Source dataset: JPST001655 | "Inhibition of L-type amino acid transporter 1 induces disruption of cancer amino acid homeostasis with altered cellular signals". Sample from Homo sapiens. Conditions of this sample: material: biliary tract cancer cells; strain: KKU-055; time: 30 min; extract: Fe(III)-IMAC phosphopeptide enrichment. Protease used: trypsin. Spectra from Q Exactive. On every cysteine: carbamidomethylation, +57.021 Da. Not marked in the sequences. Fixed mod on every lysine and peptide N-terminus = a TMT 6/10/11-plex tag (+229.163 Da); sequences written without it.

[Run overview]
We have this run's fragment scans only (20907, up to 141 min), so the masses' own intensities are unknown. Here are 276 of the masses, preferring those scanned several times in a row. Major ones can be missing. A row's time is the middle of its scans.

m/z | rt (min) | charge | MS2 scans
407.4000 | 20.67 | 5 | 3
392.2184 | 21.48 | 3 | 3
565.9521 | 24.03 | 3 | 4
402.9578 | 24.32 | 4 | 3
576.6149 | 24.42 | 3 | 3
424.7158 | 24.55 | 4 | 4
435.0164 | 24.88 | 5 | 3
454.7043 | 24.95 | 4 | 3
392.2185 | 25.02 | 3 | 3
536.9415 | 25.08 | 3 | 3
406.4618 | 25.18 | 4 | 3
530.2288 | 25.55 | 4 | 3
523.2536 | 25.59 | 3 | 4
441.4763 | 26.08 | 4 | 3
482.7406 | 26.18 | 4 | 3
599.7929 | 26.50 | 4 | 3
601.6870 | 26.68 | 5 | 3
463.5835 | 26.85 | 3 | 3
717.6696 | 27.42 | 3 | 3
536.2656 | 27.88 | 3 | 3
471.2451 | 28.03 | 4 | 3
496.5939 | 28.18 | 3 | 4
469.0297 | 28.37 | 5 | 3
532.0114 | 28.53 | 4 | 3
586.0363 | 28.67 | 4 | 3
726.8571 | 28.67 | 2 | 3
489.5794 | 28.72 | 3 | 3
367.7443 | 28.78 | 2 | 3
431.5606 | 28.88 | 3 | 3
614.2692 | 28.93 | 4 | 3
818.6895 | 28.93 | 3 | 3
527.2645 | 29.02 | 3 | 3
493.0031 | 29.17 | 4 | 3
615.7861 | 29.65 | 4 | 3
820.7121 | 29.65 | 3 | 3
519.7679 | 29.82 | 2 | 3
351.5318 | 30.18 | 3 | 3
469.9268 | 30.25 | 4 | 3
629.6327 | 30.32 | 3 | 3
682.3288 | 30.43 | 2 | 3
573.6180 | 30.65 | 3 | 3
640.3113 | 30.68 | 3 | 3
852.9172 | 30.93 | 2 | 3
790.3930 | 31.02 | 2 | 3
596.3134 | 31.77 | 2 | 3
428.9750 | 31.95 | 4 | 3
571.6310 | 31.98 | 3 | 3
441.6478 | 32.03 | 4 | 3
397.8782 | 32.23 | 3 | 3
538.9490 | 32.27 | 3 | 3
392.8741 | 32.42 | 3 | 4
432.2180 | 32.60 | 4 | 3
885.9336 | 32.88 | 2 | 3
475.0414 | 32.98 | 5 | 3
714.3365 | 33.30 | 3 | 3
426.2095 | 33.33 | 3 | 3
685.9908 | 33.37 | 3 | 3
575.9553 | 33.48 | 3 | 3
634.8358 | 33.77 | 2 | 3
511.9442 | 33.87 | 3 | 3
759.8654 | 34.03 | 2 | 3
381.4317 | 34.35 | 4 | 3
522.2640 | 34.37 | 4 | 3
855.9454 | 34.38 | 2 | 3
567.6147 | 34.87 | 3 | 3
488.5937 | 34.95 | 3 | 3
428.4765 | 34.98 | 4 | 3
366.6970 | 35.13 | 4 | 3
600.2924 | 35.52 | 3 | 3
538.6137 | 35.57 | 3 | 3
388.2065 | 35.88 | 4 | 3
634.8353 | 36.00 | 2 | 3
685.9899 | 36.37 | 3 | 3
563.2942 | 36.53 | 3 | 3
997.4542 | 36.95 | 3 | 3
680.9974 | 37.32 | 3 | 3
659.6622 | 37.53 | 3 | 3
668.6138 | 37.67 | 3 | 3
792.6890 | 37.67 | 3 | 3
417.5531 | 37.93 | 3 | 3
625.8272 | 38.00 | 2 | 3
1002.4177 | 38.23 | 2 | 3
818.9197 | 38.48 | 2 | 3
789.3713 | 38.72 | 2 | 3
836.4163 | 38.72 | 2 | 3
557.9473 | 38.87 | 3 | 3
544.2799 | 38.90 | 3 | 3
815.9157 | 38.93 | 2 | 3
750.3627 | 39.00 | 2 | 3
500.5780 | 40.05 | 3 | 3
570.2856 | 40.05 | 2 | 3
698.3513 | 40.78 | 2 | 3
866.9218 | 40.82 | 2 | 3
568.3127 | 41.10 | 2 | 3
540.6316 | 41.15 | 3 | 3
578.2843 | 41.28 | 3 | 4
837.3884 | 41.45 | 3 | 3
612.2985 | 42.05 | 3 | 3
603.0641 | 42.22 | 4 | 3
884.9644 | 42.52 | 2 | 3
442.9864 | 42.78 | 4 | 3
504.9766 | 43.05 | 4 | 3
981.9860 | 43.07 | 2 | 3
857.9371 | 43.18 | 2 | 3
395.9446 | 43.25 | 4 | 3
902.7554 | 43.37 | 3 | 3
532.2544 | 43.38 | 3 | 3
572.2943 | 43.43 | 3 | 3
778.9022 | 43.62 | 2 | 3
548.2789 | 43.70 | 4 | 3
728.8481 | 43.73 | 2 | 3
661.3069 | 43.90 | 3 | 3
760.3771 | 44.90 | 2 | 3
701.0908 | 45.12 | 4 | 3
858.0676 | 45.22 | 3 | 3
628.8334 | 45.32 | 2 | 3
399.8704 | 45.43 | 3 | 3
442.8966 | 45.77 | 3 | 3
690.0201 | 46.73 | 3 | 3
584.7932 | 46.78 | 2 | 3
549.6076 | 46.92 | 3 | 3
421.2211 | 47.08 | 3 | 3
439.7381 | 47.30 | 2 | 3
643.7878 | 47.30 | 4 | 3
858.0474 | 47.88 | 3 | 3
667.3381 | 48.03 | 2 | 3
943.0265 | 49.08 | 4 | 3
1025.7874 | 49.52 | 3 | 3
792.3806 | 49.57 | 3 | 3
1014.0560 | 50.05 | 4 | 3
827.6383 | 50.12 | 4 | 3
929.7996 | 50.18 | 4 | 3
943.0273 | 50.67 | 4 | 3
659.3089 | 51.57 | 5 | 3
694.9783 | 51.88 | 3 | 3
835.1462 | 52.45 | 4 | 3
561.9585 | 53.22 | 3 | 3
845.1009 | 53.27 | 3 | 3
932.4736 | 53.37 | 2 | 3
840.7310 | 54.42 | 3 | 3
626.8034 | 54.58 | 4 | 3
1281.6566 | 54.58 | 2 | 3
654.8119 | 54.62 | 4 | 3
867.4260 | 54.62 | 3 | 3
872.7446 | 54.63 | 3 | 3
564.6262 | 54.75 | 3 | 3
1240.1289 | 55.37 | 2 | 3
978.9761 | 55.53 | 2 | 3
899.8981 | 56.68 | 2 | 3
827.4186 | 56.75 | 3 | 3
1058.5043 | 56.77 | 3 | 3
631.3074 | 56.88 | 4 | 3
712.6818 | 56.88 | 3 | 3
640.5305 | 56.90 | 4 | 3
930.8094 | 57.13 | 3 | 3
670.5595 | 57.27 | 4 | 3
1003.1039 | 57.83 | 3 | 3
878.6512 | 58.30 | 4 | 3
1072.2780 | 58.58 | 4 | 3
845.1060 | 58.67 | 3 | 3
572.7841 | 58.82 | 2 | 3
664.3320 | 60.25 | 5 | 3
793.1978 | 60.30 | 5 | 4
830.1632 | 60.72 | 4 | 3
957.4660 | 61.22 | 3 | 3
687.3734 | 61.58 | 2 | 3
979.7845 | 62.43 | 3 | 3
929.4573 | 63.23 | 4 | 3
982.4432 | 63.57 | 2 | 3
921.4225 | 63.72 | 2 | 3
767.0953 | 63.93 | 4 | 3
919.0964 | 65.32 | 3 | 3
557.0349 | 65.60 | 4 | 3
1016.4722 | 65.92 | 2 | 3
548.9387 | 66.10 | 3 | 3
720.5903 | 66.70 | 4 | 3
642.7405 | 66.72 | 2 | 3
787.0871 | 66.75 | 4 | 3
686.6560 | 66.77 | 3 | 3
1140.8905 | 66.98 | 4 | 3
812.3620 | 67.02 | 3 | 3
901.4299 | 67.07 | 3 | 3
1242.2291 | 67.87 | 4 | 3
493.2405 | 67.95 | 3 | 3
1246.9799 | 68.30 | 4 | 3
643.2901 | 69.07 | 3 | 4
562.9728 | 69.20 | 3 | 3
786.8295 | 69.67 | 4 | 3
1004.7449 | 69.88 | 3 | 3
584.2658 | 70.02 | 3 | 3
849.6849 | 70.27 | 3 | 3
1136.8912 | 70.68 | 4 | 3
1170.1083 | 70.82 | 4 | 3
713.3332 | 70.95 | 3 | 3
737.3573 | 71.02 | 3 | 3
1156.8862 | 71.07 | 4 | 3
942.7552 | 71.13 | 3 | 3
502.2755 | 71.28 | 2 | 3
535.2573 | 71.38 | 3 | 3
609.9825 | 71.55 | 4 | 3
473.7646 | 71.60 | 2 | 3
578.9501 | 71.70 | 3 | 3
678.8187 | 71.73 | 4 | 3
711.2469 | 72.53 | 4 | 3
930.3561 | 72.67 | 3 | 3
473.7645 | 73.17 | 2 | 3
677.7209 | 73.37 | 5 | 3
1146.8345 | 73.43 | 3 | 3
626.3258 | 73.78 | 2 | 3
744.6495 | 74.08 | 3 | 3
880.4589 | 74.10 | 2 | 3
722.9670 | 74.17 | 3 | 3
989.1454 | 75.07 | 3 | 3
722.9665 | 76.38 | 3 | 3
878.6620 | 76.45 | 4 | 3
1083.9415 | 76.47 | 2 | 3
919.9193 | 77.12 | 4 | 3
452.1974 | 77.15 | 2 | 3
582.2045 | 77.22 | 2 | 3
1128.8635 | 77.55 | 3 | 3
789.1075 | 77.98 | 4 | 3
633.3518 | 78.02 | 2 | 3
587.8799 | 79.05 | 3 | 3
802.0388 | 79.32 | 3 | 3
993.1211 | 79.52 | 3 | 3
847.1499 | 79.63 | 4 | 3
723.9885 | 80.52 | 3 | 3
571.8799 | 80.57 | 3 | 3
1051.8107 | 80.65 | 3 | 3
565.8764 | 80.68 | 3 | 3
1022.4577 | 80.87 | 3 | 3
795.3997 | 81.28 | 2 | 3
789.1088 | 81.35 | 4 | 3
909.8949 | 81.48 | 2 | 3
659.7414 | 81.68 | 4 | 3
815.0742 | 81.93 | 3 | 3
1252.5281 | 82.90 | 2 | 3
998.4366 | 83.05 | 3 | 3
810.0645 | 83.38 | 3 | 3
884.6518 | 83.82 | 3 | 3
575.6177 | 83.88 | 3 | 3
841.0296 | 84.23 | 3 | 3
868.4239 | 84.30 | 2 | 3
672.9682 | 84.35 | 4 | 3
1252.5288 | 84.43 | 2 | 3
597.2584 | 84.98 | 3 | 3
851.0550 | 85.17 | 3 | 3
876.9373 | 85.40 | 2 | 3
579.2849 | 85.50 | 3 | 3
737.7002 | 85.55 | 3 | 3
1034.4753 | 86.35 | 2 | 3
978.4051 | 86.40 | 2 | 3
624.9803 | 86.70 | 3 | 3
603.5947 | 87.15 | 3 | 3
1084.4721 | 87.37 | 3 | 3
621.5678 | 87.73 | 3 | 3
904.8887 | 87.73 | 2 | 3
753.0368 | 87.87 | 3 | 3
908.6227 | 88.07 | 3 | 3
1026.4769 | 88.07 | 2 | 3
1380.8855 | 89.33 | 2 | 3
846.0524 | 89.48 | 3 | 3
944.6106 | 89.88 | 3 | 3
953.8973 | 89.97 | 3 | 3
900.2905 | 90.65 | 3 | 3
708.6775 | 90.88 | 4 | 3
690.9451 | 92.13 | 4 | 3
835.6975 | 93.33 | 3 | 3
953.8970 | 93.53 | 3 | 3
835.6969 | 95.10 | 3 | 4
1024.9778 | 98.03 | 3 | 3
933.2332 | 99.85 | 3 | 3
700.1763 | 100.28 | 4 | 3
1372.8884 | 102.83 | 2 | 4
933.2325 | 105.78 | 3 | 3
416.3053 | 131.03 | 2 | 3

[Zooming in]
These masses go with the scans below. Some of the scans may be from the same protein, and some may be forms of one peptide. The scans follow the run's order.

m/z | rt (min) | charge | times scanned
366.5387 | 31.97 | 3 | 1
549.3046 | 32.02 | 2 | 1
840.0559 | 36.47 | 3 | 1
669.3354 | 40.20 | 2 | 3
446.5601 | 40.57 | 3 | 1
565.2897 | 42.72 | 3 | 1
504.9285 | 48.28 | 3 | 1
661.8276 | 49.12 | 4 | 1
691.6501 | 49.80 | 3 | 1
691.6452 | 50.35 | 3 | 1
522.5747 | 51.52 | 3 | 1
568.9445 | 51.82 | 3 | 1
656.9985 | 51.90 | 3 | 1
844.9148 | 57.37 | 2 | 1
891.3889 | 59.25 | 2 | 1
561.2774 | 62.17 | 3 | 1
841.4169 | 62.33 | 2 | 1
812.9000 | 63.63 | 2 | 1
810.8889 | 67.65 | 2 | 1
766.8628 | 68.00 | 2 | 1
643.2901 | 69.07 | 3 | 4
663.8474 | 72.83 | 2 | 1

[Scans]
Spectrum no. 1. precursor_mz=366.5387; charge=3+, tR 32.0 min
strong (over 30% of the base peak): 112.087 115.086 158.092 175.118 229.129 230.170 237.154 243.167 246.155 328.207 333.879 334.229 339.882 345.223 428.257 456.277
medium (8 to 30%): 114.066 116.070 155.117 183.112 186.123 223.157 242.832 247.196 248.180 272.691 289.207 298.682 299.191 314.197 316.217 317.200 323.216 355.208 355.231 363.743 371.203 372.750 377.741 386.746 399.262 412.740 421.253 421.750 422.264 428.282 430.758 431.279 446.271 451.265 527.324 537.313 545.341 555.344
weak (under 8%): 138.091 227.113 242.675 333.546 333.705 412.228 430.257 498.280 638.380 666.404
Candidates:
#1 SRVT(+79.97)VAR (confidence 0.99)
Fragment matches:
imm R-NH3 112.087
y1-NH3 158.092
y1 175.118
y2-NH3 229.129
tag ion 230.170
b2 2+ 237.154
y2 246.155
a1 289.207
b1 317.200
b4-H3PO4 2+ 328.207
prec-H3PO4 3+ 333.879
y3 345.223
b5-H3PO4 2+ 377.741
y4-H3PO4 428.257
b2-NH3 456.277
y5-H3PO4 527.324
b3-NH3 555.344

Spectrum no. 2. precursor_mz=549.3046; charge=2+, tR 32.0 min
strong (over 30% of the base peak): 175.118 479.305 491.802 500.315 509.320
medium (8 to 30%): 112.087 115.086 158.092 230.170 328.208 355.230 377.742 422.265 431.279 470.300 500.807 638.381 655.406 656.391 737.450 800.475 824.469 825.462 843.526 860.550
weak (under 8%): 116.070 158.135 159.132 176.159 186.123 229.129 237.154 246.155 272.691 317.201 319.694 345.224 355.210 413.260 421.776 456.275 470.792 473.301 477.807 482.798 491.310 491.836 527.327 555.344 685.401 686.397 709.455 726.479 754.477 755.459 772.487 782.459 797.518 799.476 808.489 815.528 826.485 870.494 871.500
The same neutral mass as scan 1, at another charge and at about the same time. Recurring here: scan 1's b1, y1, y2 and y3.
Candidates:
#1 SRVT(+79.97)VAR (confidence 0.99)
Fragment matches:
imm R-NH3 112.087
y1-NH3 158.092
y1 175.118
y2-NH3 229.129
tag ion 230.170
y2 246.155
b1 317.201
b4-H3PO4 2+ 328.208
y3 345.224
b5-H3PO4 2+ 377.742
b6-H3PO4 2+ 413.260
b2-NH3 456.275
b2 473.301
prec-H3PO4 2+ 500.315
y5-H3PO4 527.327
b3-NH3 555.344
b4-H3PO4 655.406
b5-H3PO4 754.477

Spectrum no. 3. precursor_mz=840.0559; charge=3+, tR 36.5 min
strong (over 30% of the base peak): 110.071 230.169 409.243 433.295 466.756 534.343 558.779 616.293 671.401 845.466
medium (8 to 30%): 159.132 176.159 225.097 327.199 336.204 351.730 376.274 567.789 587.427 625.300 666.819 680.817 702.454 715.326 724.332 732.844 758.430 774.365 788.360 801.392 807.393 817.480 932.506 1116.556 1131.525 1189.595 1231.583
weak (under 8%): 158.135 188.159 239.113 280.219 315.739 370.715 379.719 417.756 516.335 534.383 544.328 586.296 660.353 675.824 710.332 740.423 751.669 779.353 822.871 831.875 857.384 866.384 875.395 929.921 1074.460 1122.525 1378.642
Candidates:
#1 KDDDS(+79.97)DDESQSSHTGK (confidence 0.95)
Fragment matches:
imm H 110.071
int(SH) 225.097
tag ion 230.169
int(HT) 239.113
y4-H2O 2+ 327.199
y4 2+ 336.204
b2 2+ 351.730
y5-H2O 2+ 370.715
y1 376.274
y5 2+ 379.719
b3 2+ 409.243
y2 433.295
b4 2+ 466.756
y3-H2O 516.335
y3 534.343
b6-H3PO4 2+ 558.779
y9-H2O 2+ 586.296
b1 587.427
b7-H3PO4 2+ 616.293
y4 671.401
b8-H3PO4 2+ 680.817
b2 702.454
y11 2+ 710.332
b9-H3PO4 2+ 724.332
y5-H2O 740.423
y5 758.430
b10-H3PO4 2+ 788.360
prec-H3PO4 3+ 807.393
b3 817.480
b11-H3PO4 2+ 831.875
y6 845.466
b12-H3PO4 2+ 875.395
b4 932.506
b6-H3PO4 1116.556
y9 1189.595
b7-H3PO4 1231.583

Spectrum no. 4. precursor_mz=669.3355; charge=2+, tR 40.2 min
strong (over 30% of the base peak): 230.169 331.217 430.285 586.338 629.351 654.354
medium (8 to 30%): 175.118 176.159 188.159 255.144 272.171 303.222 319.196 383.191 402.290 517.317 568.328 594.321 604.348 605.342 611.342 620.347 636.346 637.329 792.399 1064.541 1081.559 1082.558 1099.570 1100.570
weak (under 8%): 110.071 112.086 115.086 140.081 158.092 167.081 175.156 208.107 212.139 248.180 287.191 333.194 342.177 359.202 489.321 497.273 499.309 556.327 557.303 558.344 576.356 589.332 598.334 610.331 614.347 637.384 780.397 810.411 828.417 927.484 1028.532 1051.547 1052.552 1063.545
Candidates:
#1 TVSS(+79.97)PPTSPR (confidence 0.98)
Fragment matches:
imm R-NH3 112.086
y1-NH3 158.092
y1 175.118
tag ion 230.169
y2-NH3 255.144
y2 272.171
a1 303.222
b1 331.217
y3-NH3 342.177
y3 359.202
int(PPTS) 383.191
a2 402.290
b2 430.285
a3 489.321
b3-H2O 499.309
b3 517.317
y5 557.303
b4-H3PO4 586.338
prec-H3PO4 2+ 620.347
y6-H2O 636.346
y6-NH3 637.329
y6 654.354
y8-H3PO4 810.411

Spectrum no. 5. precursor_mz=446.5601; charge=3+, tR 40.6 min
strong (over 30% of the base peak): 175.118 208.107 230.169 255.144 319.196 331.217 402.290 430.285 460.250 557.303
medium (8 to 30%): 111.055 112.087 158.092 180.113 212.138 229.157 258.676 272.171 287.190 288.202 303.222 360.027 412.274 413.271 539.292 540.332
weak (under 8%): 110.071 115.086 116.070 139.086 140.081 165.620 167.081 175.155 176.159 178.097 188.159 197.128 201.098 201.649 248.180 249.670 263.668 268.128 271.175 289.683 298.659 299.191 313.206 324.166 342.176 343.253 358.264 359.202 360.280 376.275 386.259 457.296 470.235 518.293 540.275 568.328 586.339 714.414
The same neutral mass as scan 4, at another charge and at about the same time. Recurring here: that scan's b1, b2, y1, y2, y3 and y5.
Candidates:
#1 TVSS(+79.97)PPTSPR (confidence 0.90)
#2 TVS(+79.97)SPPTSPR (confidence 0.10)
The site of the modification is ambiguous.
Fragment matches for the first candidate:
imm R-NH3 112.087
y1-NH3 158.092
y1 175.118
tag ion 230.169
y2-NH3 255.144
y2 272.171
a1 303.222
b1 331.217
y3-NH3 342.176
y3 359.202
a2 402.290
b2-H2O 412.274
b2 430.285
y4 460.250
y5-H2O 539.292
y5-NH3 540.275
y5 557.303
b4-H3PO4 586.339

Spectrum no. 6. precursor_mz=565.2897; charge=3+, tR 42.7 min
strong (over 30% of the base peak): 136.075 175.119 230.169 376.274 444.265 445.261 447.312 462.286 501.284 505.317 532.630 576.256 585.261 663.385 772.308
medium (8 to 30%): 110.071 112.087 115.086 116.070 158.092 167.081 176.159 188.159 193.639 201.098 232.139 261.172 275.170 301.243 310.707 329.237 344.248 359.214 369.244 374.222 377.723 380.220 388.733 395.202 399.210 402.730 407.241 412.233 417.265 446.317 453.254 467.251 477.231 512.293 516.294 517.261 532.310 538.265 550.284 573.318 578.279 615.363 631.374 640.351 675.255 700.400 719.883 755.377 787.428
Candidates:
#1 RYVS(+79.97)SEGTEK (confidence 0.90)
#2 RYVSS(+79.97)EGTEK (confidence 0.05)
The site of the modification is ambiguous.
Fragment matches for the first candidate:
imm R-NH3 112.087
imm Y 136.075
b1 2+ 193.639
tag ion 230.169
b2 2+ 275.170
b4-H3PO4 2+ 359.214
y1 376.274
b5-H3PO4 2+ 402.730
b6-H3PO4 2+ 467.251
y2 505.317
b2-NH3 532.310
prec-H3PO4 3+ 532.630
b3-NH3 631.374
y4 663.385

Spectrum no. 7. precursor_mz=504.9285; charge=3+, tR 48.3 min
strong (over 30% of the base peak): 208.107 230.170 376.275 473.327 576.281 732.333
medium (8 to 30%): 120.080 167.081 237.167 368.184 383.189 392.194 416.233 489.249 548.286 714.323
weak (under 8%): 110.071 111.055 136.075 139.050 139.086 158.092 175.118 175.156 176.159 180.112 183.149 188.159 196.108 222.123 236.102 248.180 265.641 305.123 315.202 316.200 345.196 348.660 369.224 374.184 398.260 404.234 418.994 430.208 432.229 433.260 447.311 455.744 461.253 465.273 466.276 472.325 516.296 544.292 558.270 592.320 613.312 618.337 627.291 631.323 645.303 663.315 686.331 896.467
Candidates:
#1 DSGSSS(+79.97)PLPK (confidence 0.98)
Fragment matches:
tag ion 230.170
y2 2+ 237.167
b1 345.196
y1 376.275
a2 404.234
b2 432.229
a3 461.253
y2 473.327
b3 489.249
a4 548.286
b4-H2O 558.270
b4 576.281
b5-H2O 645.303
b5 663.315
b6-H3PO4 732.333

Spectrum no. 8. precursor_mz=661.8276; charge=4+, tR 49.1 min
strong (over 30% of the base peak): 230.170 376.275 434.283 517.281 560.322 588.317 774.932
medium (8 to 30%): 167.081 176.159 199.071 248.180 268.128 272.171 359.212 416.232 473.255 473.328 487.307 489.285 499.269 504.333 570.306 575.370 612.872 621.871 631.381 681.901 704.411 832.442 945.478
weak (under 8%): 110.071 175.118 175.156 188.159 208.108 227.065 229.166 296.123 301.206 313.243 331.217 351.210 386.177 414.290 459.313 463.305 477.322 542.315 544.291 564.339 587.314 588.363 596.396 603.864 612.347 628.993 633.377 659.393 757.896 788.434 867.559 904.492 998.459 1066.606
Candidates:
#1 EGTAPS(+79.97)EN(+0.98)GETKAEEAQK (confidence 0.90)
Fragment matches:
tag ion 230.170
a1 331.217
b1 359.212
y1 376.275
b2 416.232
int(TK) 459.313
y2-NH3 487.307
a3 489.285
b3-H2O 499.269
y2 504.333
b3 517.281
a4 560.322
b4-H2O 570.306
y3 575.370
b4 588.317
y7 2+ 631.381
int(ETKA) 659.393
y8 2+ 681.901
y4 704.411
y10 2+ 774.932
y11 2+ 832.442
y6 904.492
b8-H3PO4 998.459

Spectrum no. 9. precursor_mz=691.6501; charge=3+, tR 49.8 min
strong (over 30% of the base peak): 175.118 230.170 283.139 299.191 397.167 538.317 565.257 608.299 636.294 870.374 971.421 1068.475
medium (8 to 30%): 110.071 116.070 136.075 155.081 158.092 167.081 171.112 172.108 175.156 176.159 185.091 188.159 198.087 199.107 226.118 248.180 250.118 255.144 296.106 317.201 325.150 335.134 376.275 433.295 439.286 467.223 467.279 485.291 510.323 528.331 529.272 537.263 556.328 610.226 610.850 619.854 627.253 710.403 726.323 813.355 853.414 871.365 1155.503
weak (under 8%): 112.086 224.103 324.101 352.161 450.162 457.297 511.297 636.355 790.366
Candidates:
#1 S(+79.97)PAAPGQSPTGSVCYER (confidence 0.99)
Fragment matches:
imm R-NH3 112.086
imm Y 136.075
int(PG) 155.081
y1-NH3 158.092
int(SP-H2O) 167.081
int(PT-CO) 171.112
y1 175.118
int(SP) 185.091
int(PT) 199.107
int(APG) 226.118
tag ion 230.170
int(PGQ) 283.139
int(CY-CO) 296.106
int(CY) 324.101
b1 397.167
y3 467.223
b3-H3PO4 467.279
a3 537.263
b4-H3PO4 538.317
b3 565.257
a4 608.299
y4-NH3 610.226
y4 627.253
b4 636.294
y5 726.323
b6 790.366
y6 813.355
y7 870.374
y8 971.421
y9 1068.475
y10 1155.503

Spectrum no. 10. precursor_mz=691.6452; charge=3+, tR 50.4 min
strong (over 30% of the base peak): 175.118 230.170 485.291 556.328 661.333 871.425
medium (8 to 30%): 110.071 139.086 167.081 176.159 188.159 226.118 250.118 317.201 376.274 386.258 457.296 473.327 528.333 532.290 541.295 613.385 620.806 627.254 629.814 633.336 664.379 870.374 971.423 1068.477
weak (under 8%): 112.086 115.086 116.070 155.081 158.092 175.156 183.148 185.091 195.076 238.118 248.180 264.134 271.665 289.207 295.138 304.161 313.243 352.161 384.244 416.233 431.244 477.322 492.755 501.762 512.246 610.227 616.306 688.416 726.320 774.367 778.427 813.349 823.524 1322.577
Same precursor as scan 9. A modification may sit on another residue here, which would move the fragments between the two sites. Recurring here: that scan's y1, y4, y5, y6, y7, y8 and y9.
Candidates:
#1 SPAAPGQS(+79.97)PTGSVCYER (confidence 0.99)
Fragment matches:
imm R-NH3 112.086
y1-NH3 158.092
y1 175.118
int(APG) 226.118
tag ion 230.170
a1 289.207
y2 304.161
b1 317.201
a2 386.258
a3 457.296
b3 485.291
a4 528.333
b4 556.328
y4-NH3 610.227
y4 627.254
y5 726.320
y6 813.349
y7 870.374
y8 971.423
y9 1068.477
y12-H3PO4 1322.577

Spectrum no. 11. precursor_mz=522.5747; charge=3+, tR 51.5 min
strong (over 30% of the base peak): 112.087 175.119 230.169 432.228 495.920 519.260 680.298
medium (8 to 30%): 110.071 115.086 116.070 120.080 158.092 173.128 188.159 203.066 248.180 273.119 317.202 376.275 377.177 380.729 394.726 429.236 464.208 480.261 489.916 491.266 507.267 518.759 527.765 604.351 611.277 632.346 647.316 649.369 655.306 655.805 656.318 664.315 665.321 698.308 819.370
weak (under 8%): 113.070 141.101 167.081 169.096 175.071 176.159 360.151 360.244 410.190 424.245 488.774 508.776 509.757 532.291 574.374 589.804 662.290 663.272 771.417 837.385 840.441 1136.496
Candidates:
#1 SDSLRS(+79.97)FSSDR (confidence 0.99)
Fragment matches:
imm R-NH3 112.087
imm F 120.080
y1-NH3 158.092
int(SS) 175.071
y1 175.119
int(DS) 203.066
tag ion 230.169
y2-NH3 273.119
b1 317.202
y3-NH3 360.151
y3 377.177
b5 2+ 394.726
b6-H3PO4 2+ 429.236
b2 432.228
y4 464.208
prec-H3PO4 3+ 489.916
a3 491.266
y9-H3PO4 2+ 518.759
b3 519.260
b9-H3PO4 2+ 589.804
a4 604.351
y5 611.277
b4 632.346
b10-H3PO4 2+ 647.316
y6-H3PO4 680.298
b5-NH3 771.417

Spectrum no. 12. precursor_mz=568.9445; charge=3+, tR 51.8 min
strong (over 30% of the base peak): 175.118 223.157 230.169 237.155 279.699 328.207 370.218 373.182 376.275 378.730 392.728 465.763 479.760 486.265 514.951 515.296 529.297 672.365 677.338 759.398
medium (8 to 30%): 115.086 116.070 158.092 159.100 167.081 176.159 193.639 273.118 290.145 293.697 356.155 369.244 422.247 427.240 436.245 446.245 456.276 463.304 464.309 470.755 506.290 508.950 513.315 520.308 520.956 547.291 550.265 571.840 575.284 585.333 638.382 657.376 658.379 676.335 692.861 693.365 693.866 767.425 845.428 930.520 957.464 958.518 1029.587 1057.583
Candidates:
#1 RSLS(+79.97)ESSVIM(+15.99)DR (confidence 0.98)
Fragment matches:
y1-NH3 158.092
y1 175.118
b1 2+ 193.639
tag ion 230.169
b2 2+ 237.155
y2-NH3 273.118
y2 290.145
b3 2+ 293.697
b4-H3PO4 2+ 328.207
y3-CH4SO 373.182
b5-H3PO4 2+ 392.728
b6-H3PO4 2+ 436.245
b2-NH3 456.276
b7-H3PO4 2+ 479.760
y4-CH4SO 486.265
b8-H3PO4 2+ 529.297
y4 550.265
y5-CH4SO 585.333
y6-CH4SO 672.365
y7-CH4SO 759.398
b7-H3PO4 958.518
b8-H3PO4 1057.583

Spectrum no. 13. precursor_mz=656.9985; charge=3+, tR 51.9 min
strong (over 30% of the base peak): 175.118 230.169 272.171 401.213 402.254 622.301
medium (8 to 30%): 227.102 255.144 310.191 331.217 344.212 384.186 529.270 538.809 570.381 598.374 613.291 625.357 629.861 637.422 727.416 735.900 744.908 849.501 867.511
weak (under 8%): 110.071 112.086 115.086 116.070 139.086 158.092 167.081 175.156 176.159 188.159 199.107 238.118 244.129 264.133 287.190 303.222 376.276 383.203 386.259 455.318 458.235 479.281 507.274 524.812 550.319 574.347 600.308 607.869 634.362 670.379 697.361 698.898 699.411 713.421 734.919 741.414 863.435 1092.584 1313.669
Candidates:
#1 NYDPKVT(+79.97)PDPER (confidence 0.99)
Fragment matches:
imm R-NH3 112.086
y1-NH3 158.092
y1 175.118
int(PE-CO) 199.107
int(PE) 227.102
tag ion 230.169
b1 344.212
y3-H2O 383.203
y3-NH3 384.186
y3 401.213
int(PK) 455.318
a2 479.281
b2 507.274
b5 2+ 538.809
y5 613.291
b3 622.301
y9-H3PO4 2+ 625.357
b7-H3PO4 2+ 629.861
b9-H3PO4 2+ 735.900

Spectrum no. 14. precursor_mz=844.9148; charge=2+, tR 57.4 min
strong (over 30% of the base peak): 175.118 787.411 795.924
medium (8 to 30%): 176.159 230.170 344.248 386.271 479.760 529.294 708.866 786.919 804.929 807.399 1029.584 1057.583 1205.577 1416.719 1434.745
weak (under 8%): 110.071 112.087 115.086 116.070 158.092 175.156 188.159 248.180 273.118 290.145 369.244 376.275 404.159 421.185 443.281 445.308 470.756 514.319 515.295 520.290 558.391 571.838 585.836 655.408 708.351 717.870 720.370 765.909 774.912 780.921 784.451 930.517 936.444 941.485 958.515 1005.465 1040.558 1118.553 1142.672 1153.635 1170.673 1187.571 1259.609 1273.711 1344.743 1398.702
Candidates:
#1 RSLS(+79.97)ESSVIMDR (confidence 0.98)
Fragment matches:
imm R-NH3 112.087
y1-NH3 158.092
y1 175.118
tag ion 230.170
y2-NH3 273.118
y2 290.145
b1 386.271
y3-NH3 404.159
y3 421.185
a2 445.308
b7-H3PO4 2+ 479.760
b8-H3PO4 2+ 529.294
a3 558.391
b9-H3PO4 2+ 585.836
b4-H3PO4 655.408
b11-H3PO4 2+ 708.866
y6 720.370
b5-H3PO4 784.451
prec-H3PO4 2+ 795.924
y7 807.399
y8 936.444
b7-H3PO4 958.515
y9-H3PO4 1005.465
b8-H3PO4 1057.583
y10-H3PO4 1118.553
b9-H3PO4 1170.673
y11-H3PO4 1205.577
b11-H3PO4 1416.719

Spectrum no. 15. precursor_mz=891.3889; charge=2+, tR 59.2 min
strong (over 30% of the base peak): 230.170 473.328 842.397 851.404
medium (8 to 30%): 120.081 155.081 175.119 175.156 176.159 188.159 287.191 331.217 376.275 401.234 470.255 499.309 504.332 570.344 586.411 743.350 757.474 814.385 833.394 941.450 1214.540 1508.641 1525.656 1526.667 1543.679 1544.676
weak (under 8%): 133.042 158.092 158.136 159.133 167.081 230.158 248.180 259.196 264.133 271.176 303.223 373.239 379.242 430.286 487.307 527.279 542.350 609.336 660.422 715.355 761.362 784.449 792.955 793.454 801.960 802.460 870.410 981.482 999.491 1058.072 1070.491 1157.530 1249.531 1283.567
Candidates:
#1 GNS(+79.97)GSEACTSSFLR (confidence 0.99)
Fragment matches:
imm F 120.081
imm C(cam) 133.042
y1-NH3 158.092
y1 175.119
tag ion 230.170
a1 259.196
y2-NH3 271.176
b1 287.191
a2 373.239
b2 401.234
b3-H3PO4 470.255
b4-H3PO4 527.279
y5 609.336
b6-H3PO4 743.350
b7-H3PO4 814.385
prec-H3PO4 2+ 842.397
y7 870.410
y8 941.450
y9 1070.491
y10 1157.530
y11 1214.540
b11-H3PO4 1249.531
y12-H3PO4 1283.567

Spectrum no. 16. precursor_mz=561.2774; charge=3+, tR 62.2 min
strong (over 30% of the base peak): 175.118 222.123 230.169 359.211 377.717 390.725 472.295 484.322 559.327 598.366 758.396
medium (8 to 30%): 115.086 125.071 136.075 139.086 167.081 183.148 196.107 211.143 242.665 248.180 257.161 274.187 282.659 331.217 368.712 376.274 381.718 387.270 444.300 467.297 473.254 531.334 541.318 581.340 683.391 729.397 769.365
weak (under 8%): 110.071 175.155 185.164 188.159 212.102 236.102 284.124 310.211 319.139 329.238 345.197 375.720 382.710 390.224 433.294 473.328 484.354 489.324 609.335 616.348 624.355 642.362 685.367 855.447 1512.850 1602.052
Candidates:
#1 ELSTS(+79.97)PCNPIVR (confidence 0.85)
#2 ELST(+79.97)SPCNPIVR (confidence 0.10)
The site of the modification is ambiguous.
Fragment matches for the first candidate:
y1 175.118
int(PI-CO) 183.148
int(PI) 211.143
int(NP) 212.102
tag ion 230.169
y4 2+ 242.665
y2-NH3 257.161
y2 274.187
int(PIV) 310.211
a1 331.217
b1 359.211
y3 387.270
a2 444.300
y4-NH3 467.297
b2 472.295
y4 484.322
a3 531.334
b3-H2O 541.318
b3 559.327
y5-NH3 581.340
y5 598.366
b4-H2O 642.362
b5-H3PO4 729.397
y6 758.396
y7 855.447

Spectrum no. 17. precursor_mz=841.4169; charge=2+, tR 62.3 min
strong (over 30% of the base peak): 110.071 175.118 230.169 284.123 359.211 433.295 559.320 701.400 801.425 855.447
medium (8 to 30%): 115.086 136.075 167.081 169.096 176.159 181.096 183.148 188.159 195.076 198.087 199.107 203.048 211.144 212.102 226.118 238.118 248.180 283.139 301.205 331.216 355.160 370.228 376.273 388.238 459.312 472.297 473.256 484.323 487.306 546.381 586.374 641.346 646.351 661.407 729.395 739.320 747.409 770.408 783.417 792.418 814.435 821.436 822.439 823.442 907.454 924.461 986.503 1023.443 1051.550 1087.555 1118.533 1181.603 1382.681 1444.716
Same neutral mass as scan 16, at another charge and at about the same time. Shared peaks include scan 16's b1, b2, y1, y4 and y7.
Candidates:
#1 ELSTS(+79.97)PCNPIVR (confidence 0.85)
#2 ELST(+79.97)SPCNPIVR (confidence 0.05)
The site of the modification is ambiguous.
Fragment matches for the first candidate:
y1 175.118
tag ion 230.169
a1 331.216
b1 359.211
b2 472.297
y4 484.323
b5-H3PO4 729.395
prec-H3PO4 2+ 792.418
y7 855.447
y8-H3PO4 924.461

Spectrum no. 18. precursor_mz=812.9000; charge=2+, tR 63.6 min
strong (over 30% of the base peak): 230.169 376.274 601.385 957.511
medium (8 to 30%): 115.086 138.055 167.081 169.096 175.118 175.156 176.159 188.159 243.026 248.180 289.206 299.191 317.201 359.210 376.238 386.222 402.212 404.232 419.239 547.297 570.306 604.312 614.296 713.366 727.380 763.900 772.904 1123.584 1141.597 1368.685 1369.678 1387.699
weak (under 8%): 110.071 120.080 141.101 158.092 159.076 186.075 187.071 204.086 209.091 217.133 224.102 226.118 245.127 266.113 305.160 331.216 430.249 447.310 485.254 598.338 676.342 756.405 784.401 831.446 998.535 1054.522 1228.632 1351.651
Candidates:
#1 SSPS(+79.97)PALEQPFR (confidence 0.90)
#2 SS(+79.97)PSPALEQPFR (confidence 0.05)
The site of the modification is ambiguous.
Fragment matches for the first candidate:
imm F 120.080
y1-NH3 158.092
y1 175.118
tag ion 230.169
a1 289.206
y2-NH3 305.160
b1 317.201
a2 376.238
b2-H2O 386.222
y3-NH3 402.212
b2 404.232
y3 419.239
y4 547.297
b4-H3PO4 570.306
y5 676.342
y8 957.511
y10-H3PO4 1123.584

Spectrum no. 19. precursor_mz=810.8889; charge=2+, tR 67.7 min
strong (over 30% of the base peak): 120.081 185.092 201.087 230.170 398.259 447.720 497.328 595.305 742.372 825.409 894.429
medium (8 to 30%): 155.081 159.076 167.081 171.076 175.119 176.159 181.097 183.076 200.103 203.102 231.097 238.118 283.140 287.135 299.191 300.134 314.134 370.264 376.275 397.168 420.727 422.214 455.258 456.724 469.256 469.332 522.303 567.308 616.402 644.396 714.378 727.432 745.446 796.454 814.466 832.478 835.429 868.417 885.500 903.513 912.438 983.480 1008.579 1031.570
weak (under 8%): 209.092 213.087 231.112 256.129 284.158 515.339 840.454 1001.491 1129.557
Candidates:
#1 S(+79.97)VVFTSAQATTEA (confidence 0.99)
Fragment matches:
imm F 120.081
int(SA) 159.076
int(TT-H2O) 185.092
int(AQ) 200.103
y2-H2O 201.087
int(TT) 203.102
int(TE-H2O) 213.087
tag ion 230.170
int(TE) 231.097
int(SAQ) 287.135
b1 397.168
b2-H3PO4 398.259
b3-H3PO4 497.328
a3 567.308
b3 595.305
b4-H3PO4 644.396
a4 714.378
b4 742.372
b5-H3PO4 745.446
b5-H2O 825.409
b6-H3PO4 832.478
b7-H3PO4 903.513
b6-H2O 912.438
b7-H2O 983.480
b7 1001.491
b8-H3PO4 1031.570
b8 1129.557

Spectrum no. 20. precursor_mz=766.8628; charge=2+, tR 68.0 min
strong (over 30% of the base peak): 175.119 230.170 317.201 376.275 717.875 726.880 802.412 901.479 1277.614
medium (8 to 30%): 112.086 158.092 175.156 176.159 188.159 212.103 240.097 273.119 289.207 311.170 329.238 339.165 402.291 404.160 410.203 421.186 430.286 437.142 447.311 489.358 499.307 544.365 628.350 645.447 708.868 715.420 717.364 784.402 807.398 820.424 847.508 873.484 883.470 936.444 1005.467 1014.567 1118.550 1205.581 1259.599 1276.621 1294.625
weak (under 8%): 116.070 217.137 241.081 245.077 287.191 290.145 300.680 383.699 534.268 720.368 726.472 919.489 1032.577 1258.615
Relative to scan 14, the neutral mass is about 156.10 Da lighter. The peaks in common include scan 14's y1, y2, y3, y6, y7 and y8.
Candidates:
#1 SLS(+79.97)ESSVIMDR (confidence 0.99)
Fragment matches:
imm R-NH3 112.086
y1-NH3 158.092
y1 175.119
tag ion 230.170
y2-NH3 273.119
a1 289.207
y2 290.145
b1 317.201
a2 402.291
y3-NH3 404.160
y3 421.186
b2 430.286
b3-H3PO4 499.307
y4 534.268
b4-H3PO4 628.350
prec-H3PO4 2+ 717.875
y6 720.368
b6-H3PO4 802.412
y7 807.398
b7-H3PO4 901.479
y8 936.444
y9-H3PO4 1005.467
b8-H3PO4 1014.567
y10-H3PO4 1118.550

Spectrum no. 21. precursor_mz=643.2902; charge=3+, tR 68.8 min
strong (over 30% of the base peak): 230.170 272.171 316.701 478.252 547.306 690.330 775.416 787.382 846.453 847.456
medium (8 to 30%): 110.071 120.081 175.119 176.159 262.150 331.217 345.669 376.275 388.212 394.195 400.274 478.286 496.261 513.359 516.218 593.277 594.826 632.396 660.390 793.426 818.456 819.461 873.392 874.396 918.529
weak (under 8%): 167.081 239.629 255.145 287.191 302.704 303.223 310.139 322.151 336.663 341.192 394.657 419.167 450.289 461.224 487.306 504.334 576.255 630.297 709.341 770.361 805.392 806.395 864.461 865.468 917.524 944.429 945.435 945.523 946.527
Candidates:
#1 TFS(+79.97)LDAVPPDHS(+79.97)PR (confidence 0.95)
Fragment matches:
imm H 110.071
imm F 120.081
y1 175.119
tag ion 230.170
y4-H3PO4 2+ 239.629
y2-NH3 255.145
y2 272.171
a1 303.223
int(PPD) 310.139
b1 331.217
y3-H3PO4 341.192
y6-H3PO4 2+ 345.669
y7-H3PO4 2+ 394.195
y6 2+ 394.657
a2 450.289
y4-H3PO4 478.252
b2 478.286
b3-H3PO4 547.306
y5-H3PO4 593.277
b4-H3PO4 660.390
y6-H3PO4 690.330
b5-H3PO4 775.416
y7-H3PO4 787.382
b6-H3PO4 846.453
b6-H3PO4 isotope 847.456
b5 873.392
b6 944.429
b6 isotope 945.435
b7-H3PO4 945.523
b7-H3PO4 isotope 946.527

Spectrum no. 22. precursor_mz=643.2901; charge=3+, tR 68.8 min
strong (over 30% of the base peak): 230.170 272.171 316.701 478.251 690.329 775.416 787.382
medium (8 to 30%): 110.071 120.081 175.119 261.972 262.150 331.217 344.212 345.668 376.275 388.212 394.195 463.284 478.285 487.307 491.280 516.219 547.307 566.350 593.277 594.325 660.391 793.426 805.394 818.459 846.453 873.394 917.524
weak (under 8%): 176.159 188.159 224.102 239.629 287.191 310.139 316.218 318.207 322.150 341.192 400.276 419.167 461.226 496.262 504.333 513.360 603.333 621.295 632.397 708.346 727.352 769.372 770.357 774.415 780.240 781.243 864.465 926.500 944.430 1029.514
The same precursor as scan 21 and at about the same time. Shared peaks include scan 21's b1, b2, b5, b6, y1 and y2.
Candidates:
#1 TFS(+79.97)LDAVPPDHS(+79.97)PR (confidence 0.99)
Fragment matches:
imm H 110.071
imm F 120.081
y1 175.119
tag ion 230.170
y4-H3PO4 2+ 239.629
y2 272.171
int(PPD) 310.139
b1 331.217
y3-H3PO4 341.192
y6-H3PO4 2+ 345.668
y7-H3PO4 2+ 394.195
y4-H3PO4 478.251
b2 478.285
b3-H3PO4 547.307
y5-H3PO4 593.277
b4-H3PO4 660.391
y6-H3PO4 690.329
b5-H3PO4 775.416
y7-H3PO4 787.382
b6-H3PO4 846.453
b5 873.394
b6 944.430

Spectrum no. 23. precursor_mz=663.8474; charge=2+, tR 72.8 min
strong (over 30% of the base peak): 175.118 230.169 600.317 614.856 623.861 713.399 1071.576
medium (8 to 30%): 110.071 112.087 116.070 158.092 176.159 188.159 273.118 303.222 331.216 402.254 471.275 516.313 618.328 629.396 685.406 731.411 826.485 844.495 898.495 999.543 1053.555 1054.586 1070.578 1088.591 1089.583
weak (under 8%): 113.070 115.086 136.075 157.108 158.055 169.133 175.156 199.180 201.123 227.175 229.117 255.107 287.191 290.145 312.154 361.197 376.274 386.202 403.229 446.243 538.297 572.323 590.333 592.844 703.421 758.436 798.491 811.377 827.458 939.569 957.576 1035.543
Candidates:
#1 TAS(+79.97)ELLLDR (confidence 0.99)
Fragment matches:
imm R-NH3 112.087
y1-H2O 157.108
y1-NH3 158.092
y1 175.118
int(LL-CO) 199.180
int(LD-CO) 201.123
int(LL) 227.175
int(LD) 229.117
tag ion 230.169
y2-NH3 273.118
y2 290.145
a1 303.222
b1 331.216
y3-NH3 386.202
b2 402.254
y3 403.229
b3-H3PO4 471.275
y4 516.313
b4-H3PO4 600.317
prec-H3PO4 2+ 614.856
y5 629.396
b5-H3PO4 713.399
y6 758.436
b5 811.377
b6-H3PO4 826.485
y7-H3PO4 827.458
y8-H3PO4 898.495
b7-H3PO4 939.569
b8-H3PO4 1054.586

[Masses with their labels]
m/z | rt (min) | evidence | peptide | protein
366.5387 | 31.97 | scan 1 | SRVT(+79.97)VAR | RTKN
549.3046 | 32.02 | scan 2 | SRVT(+79.97)VAR | RTKN
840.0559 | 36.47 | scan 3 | KDDDS(+79.97)DDESQSSHTGK | UFL1
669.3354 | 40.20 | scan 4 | TVSS(+79.97)PPTSPR | SRP72
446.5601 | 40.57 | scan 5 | TVSS(+79.97)PPTSPR (site uncertain) | SRP72
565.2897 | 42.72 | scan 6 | RYVS(+79.97)SEGTEK (site uncertain) | ANK2
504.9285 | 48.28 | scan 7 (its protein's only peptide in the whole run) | DSGSSS(+79.97)PLPK | GLCCI1 (rests on one peptide)
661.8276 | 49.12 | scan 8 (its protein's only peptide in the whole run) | EGTAPS(+79.97)EN(+0.98)GETKAEEAQK | HMGN3 (rests on one peptide)
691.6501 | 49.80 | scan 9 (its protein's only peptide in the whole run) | S(+79.97)PAAPGQSPTGSVCYER | CSDE1 (rests on one peptide)
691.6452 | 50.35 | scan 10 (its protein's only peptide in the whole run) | SPAAPGQS(+79.97)PTGSVCYER | CSDE1 (rests on one peptide)
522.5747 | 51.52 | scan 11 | SDSLRS(+79.97)FSSDR | ANK2
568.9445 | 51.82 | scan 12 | RSLS(+79.97)ESSVIM(+15.99)DR | ZNF106
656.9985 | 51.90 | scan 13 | NYDPKVT(+79.97)PDPER | SRP72
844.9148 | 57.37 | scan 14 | RSLS(+79.97)ESSVIMDR | ZNF106
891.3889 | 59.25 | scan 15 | GNS(+79.97)GSEACTSSFLR | ZNF106
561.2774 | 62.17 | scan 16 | ELSTS(+79.97)PCNPIVR (site uncertain) | ZNF106
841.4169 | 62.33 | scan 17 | ELSTS(+79.97)PCNPIVR (site uncertain) | ZNF106
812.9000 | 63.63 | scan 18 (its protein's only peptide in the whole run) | SSPS(+79.97)PALEQPFR (site uncertain) | SYNRG (rests on one peptide)
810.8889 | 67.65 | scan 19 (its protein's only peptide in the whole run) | S(+79.97)VVFTSAQATTEA | CA14 (rests on one peptide)
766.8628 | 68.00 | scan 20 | SLS(+79.97)ESSVIMDR | ZNF106
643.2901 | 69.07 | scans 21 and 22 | TFS(+79.97)LDAVPPDHS(+79.97)PR | RTKN
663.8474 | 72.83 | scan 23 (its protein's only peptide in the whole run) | TAS(+79.97)ELLLDR | PIEZO1 (rests on one peptide)

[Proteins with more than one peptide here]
- Scans 1, 2, 21 and 22: 2 peptides of Rhotekin (RTKN, Q9BST9). These scans cover residues 8-14 and 518-531 of its 563 residues.
- Scans 4, 5 and 13: 2 peptides of Signal recognition particle subunit SRP72 (SRP72, O76094). These scans cover residues 565-576 and 618-627 of its 671 residues.
- Scans 6 and 11: 2 peptides of Ankyrin-2 (ANK2, Q01484). These scans cover residues 896-906 and 3906-3915 of its 3957 residues.
- Scans 12, 14, 15, 16, 17 and 20: 4 peptides of Zinc finger protein 106 (ZNF106, Q9H2Y7). These scans cover residues 637-648, 858-869 and 1300-1313 of its 1883 residues.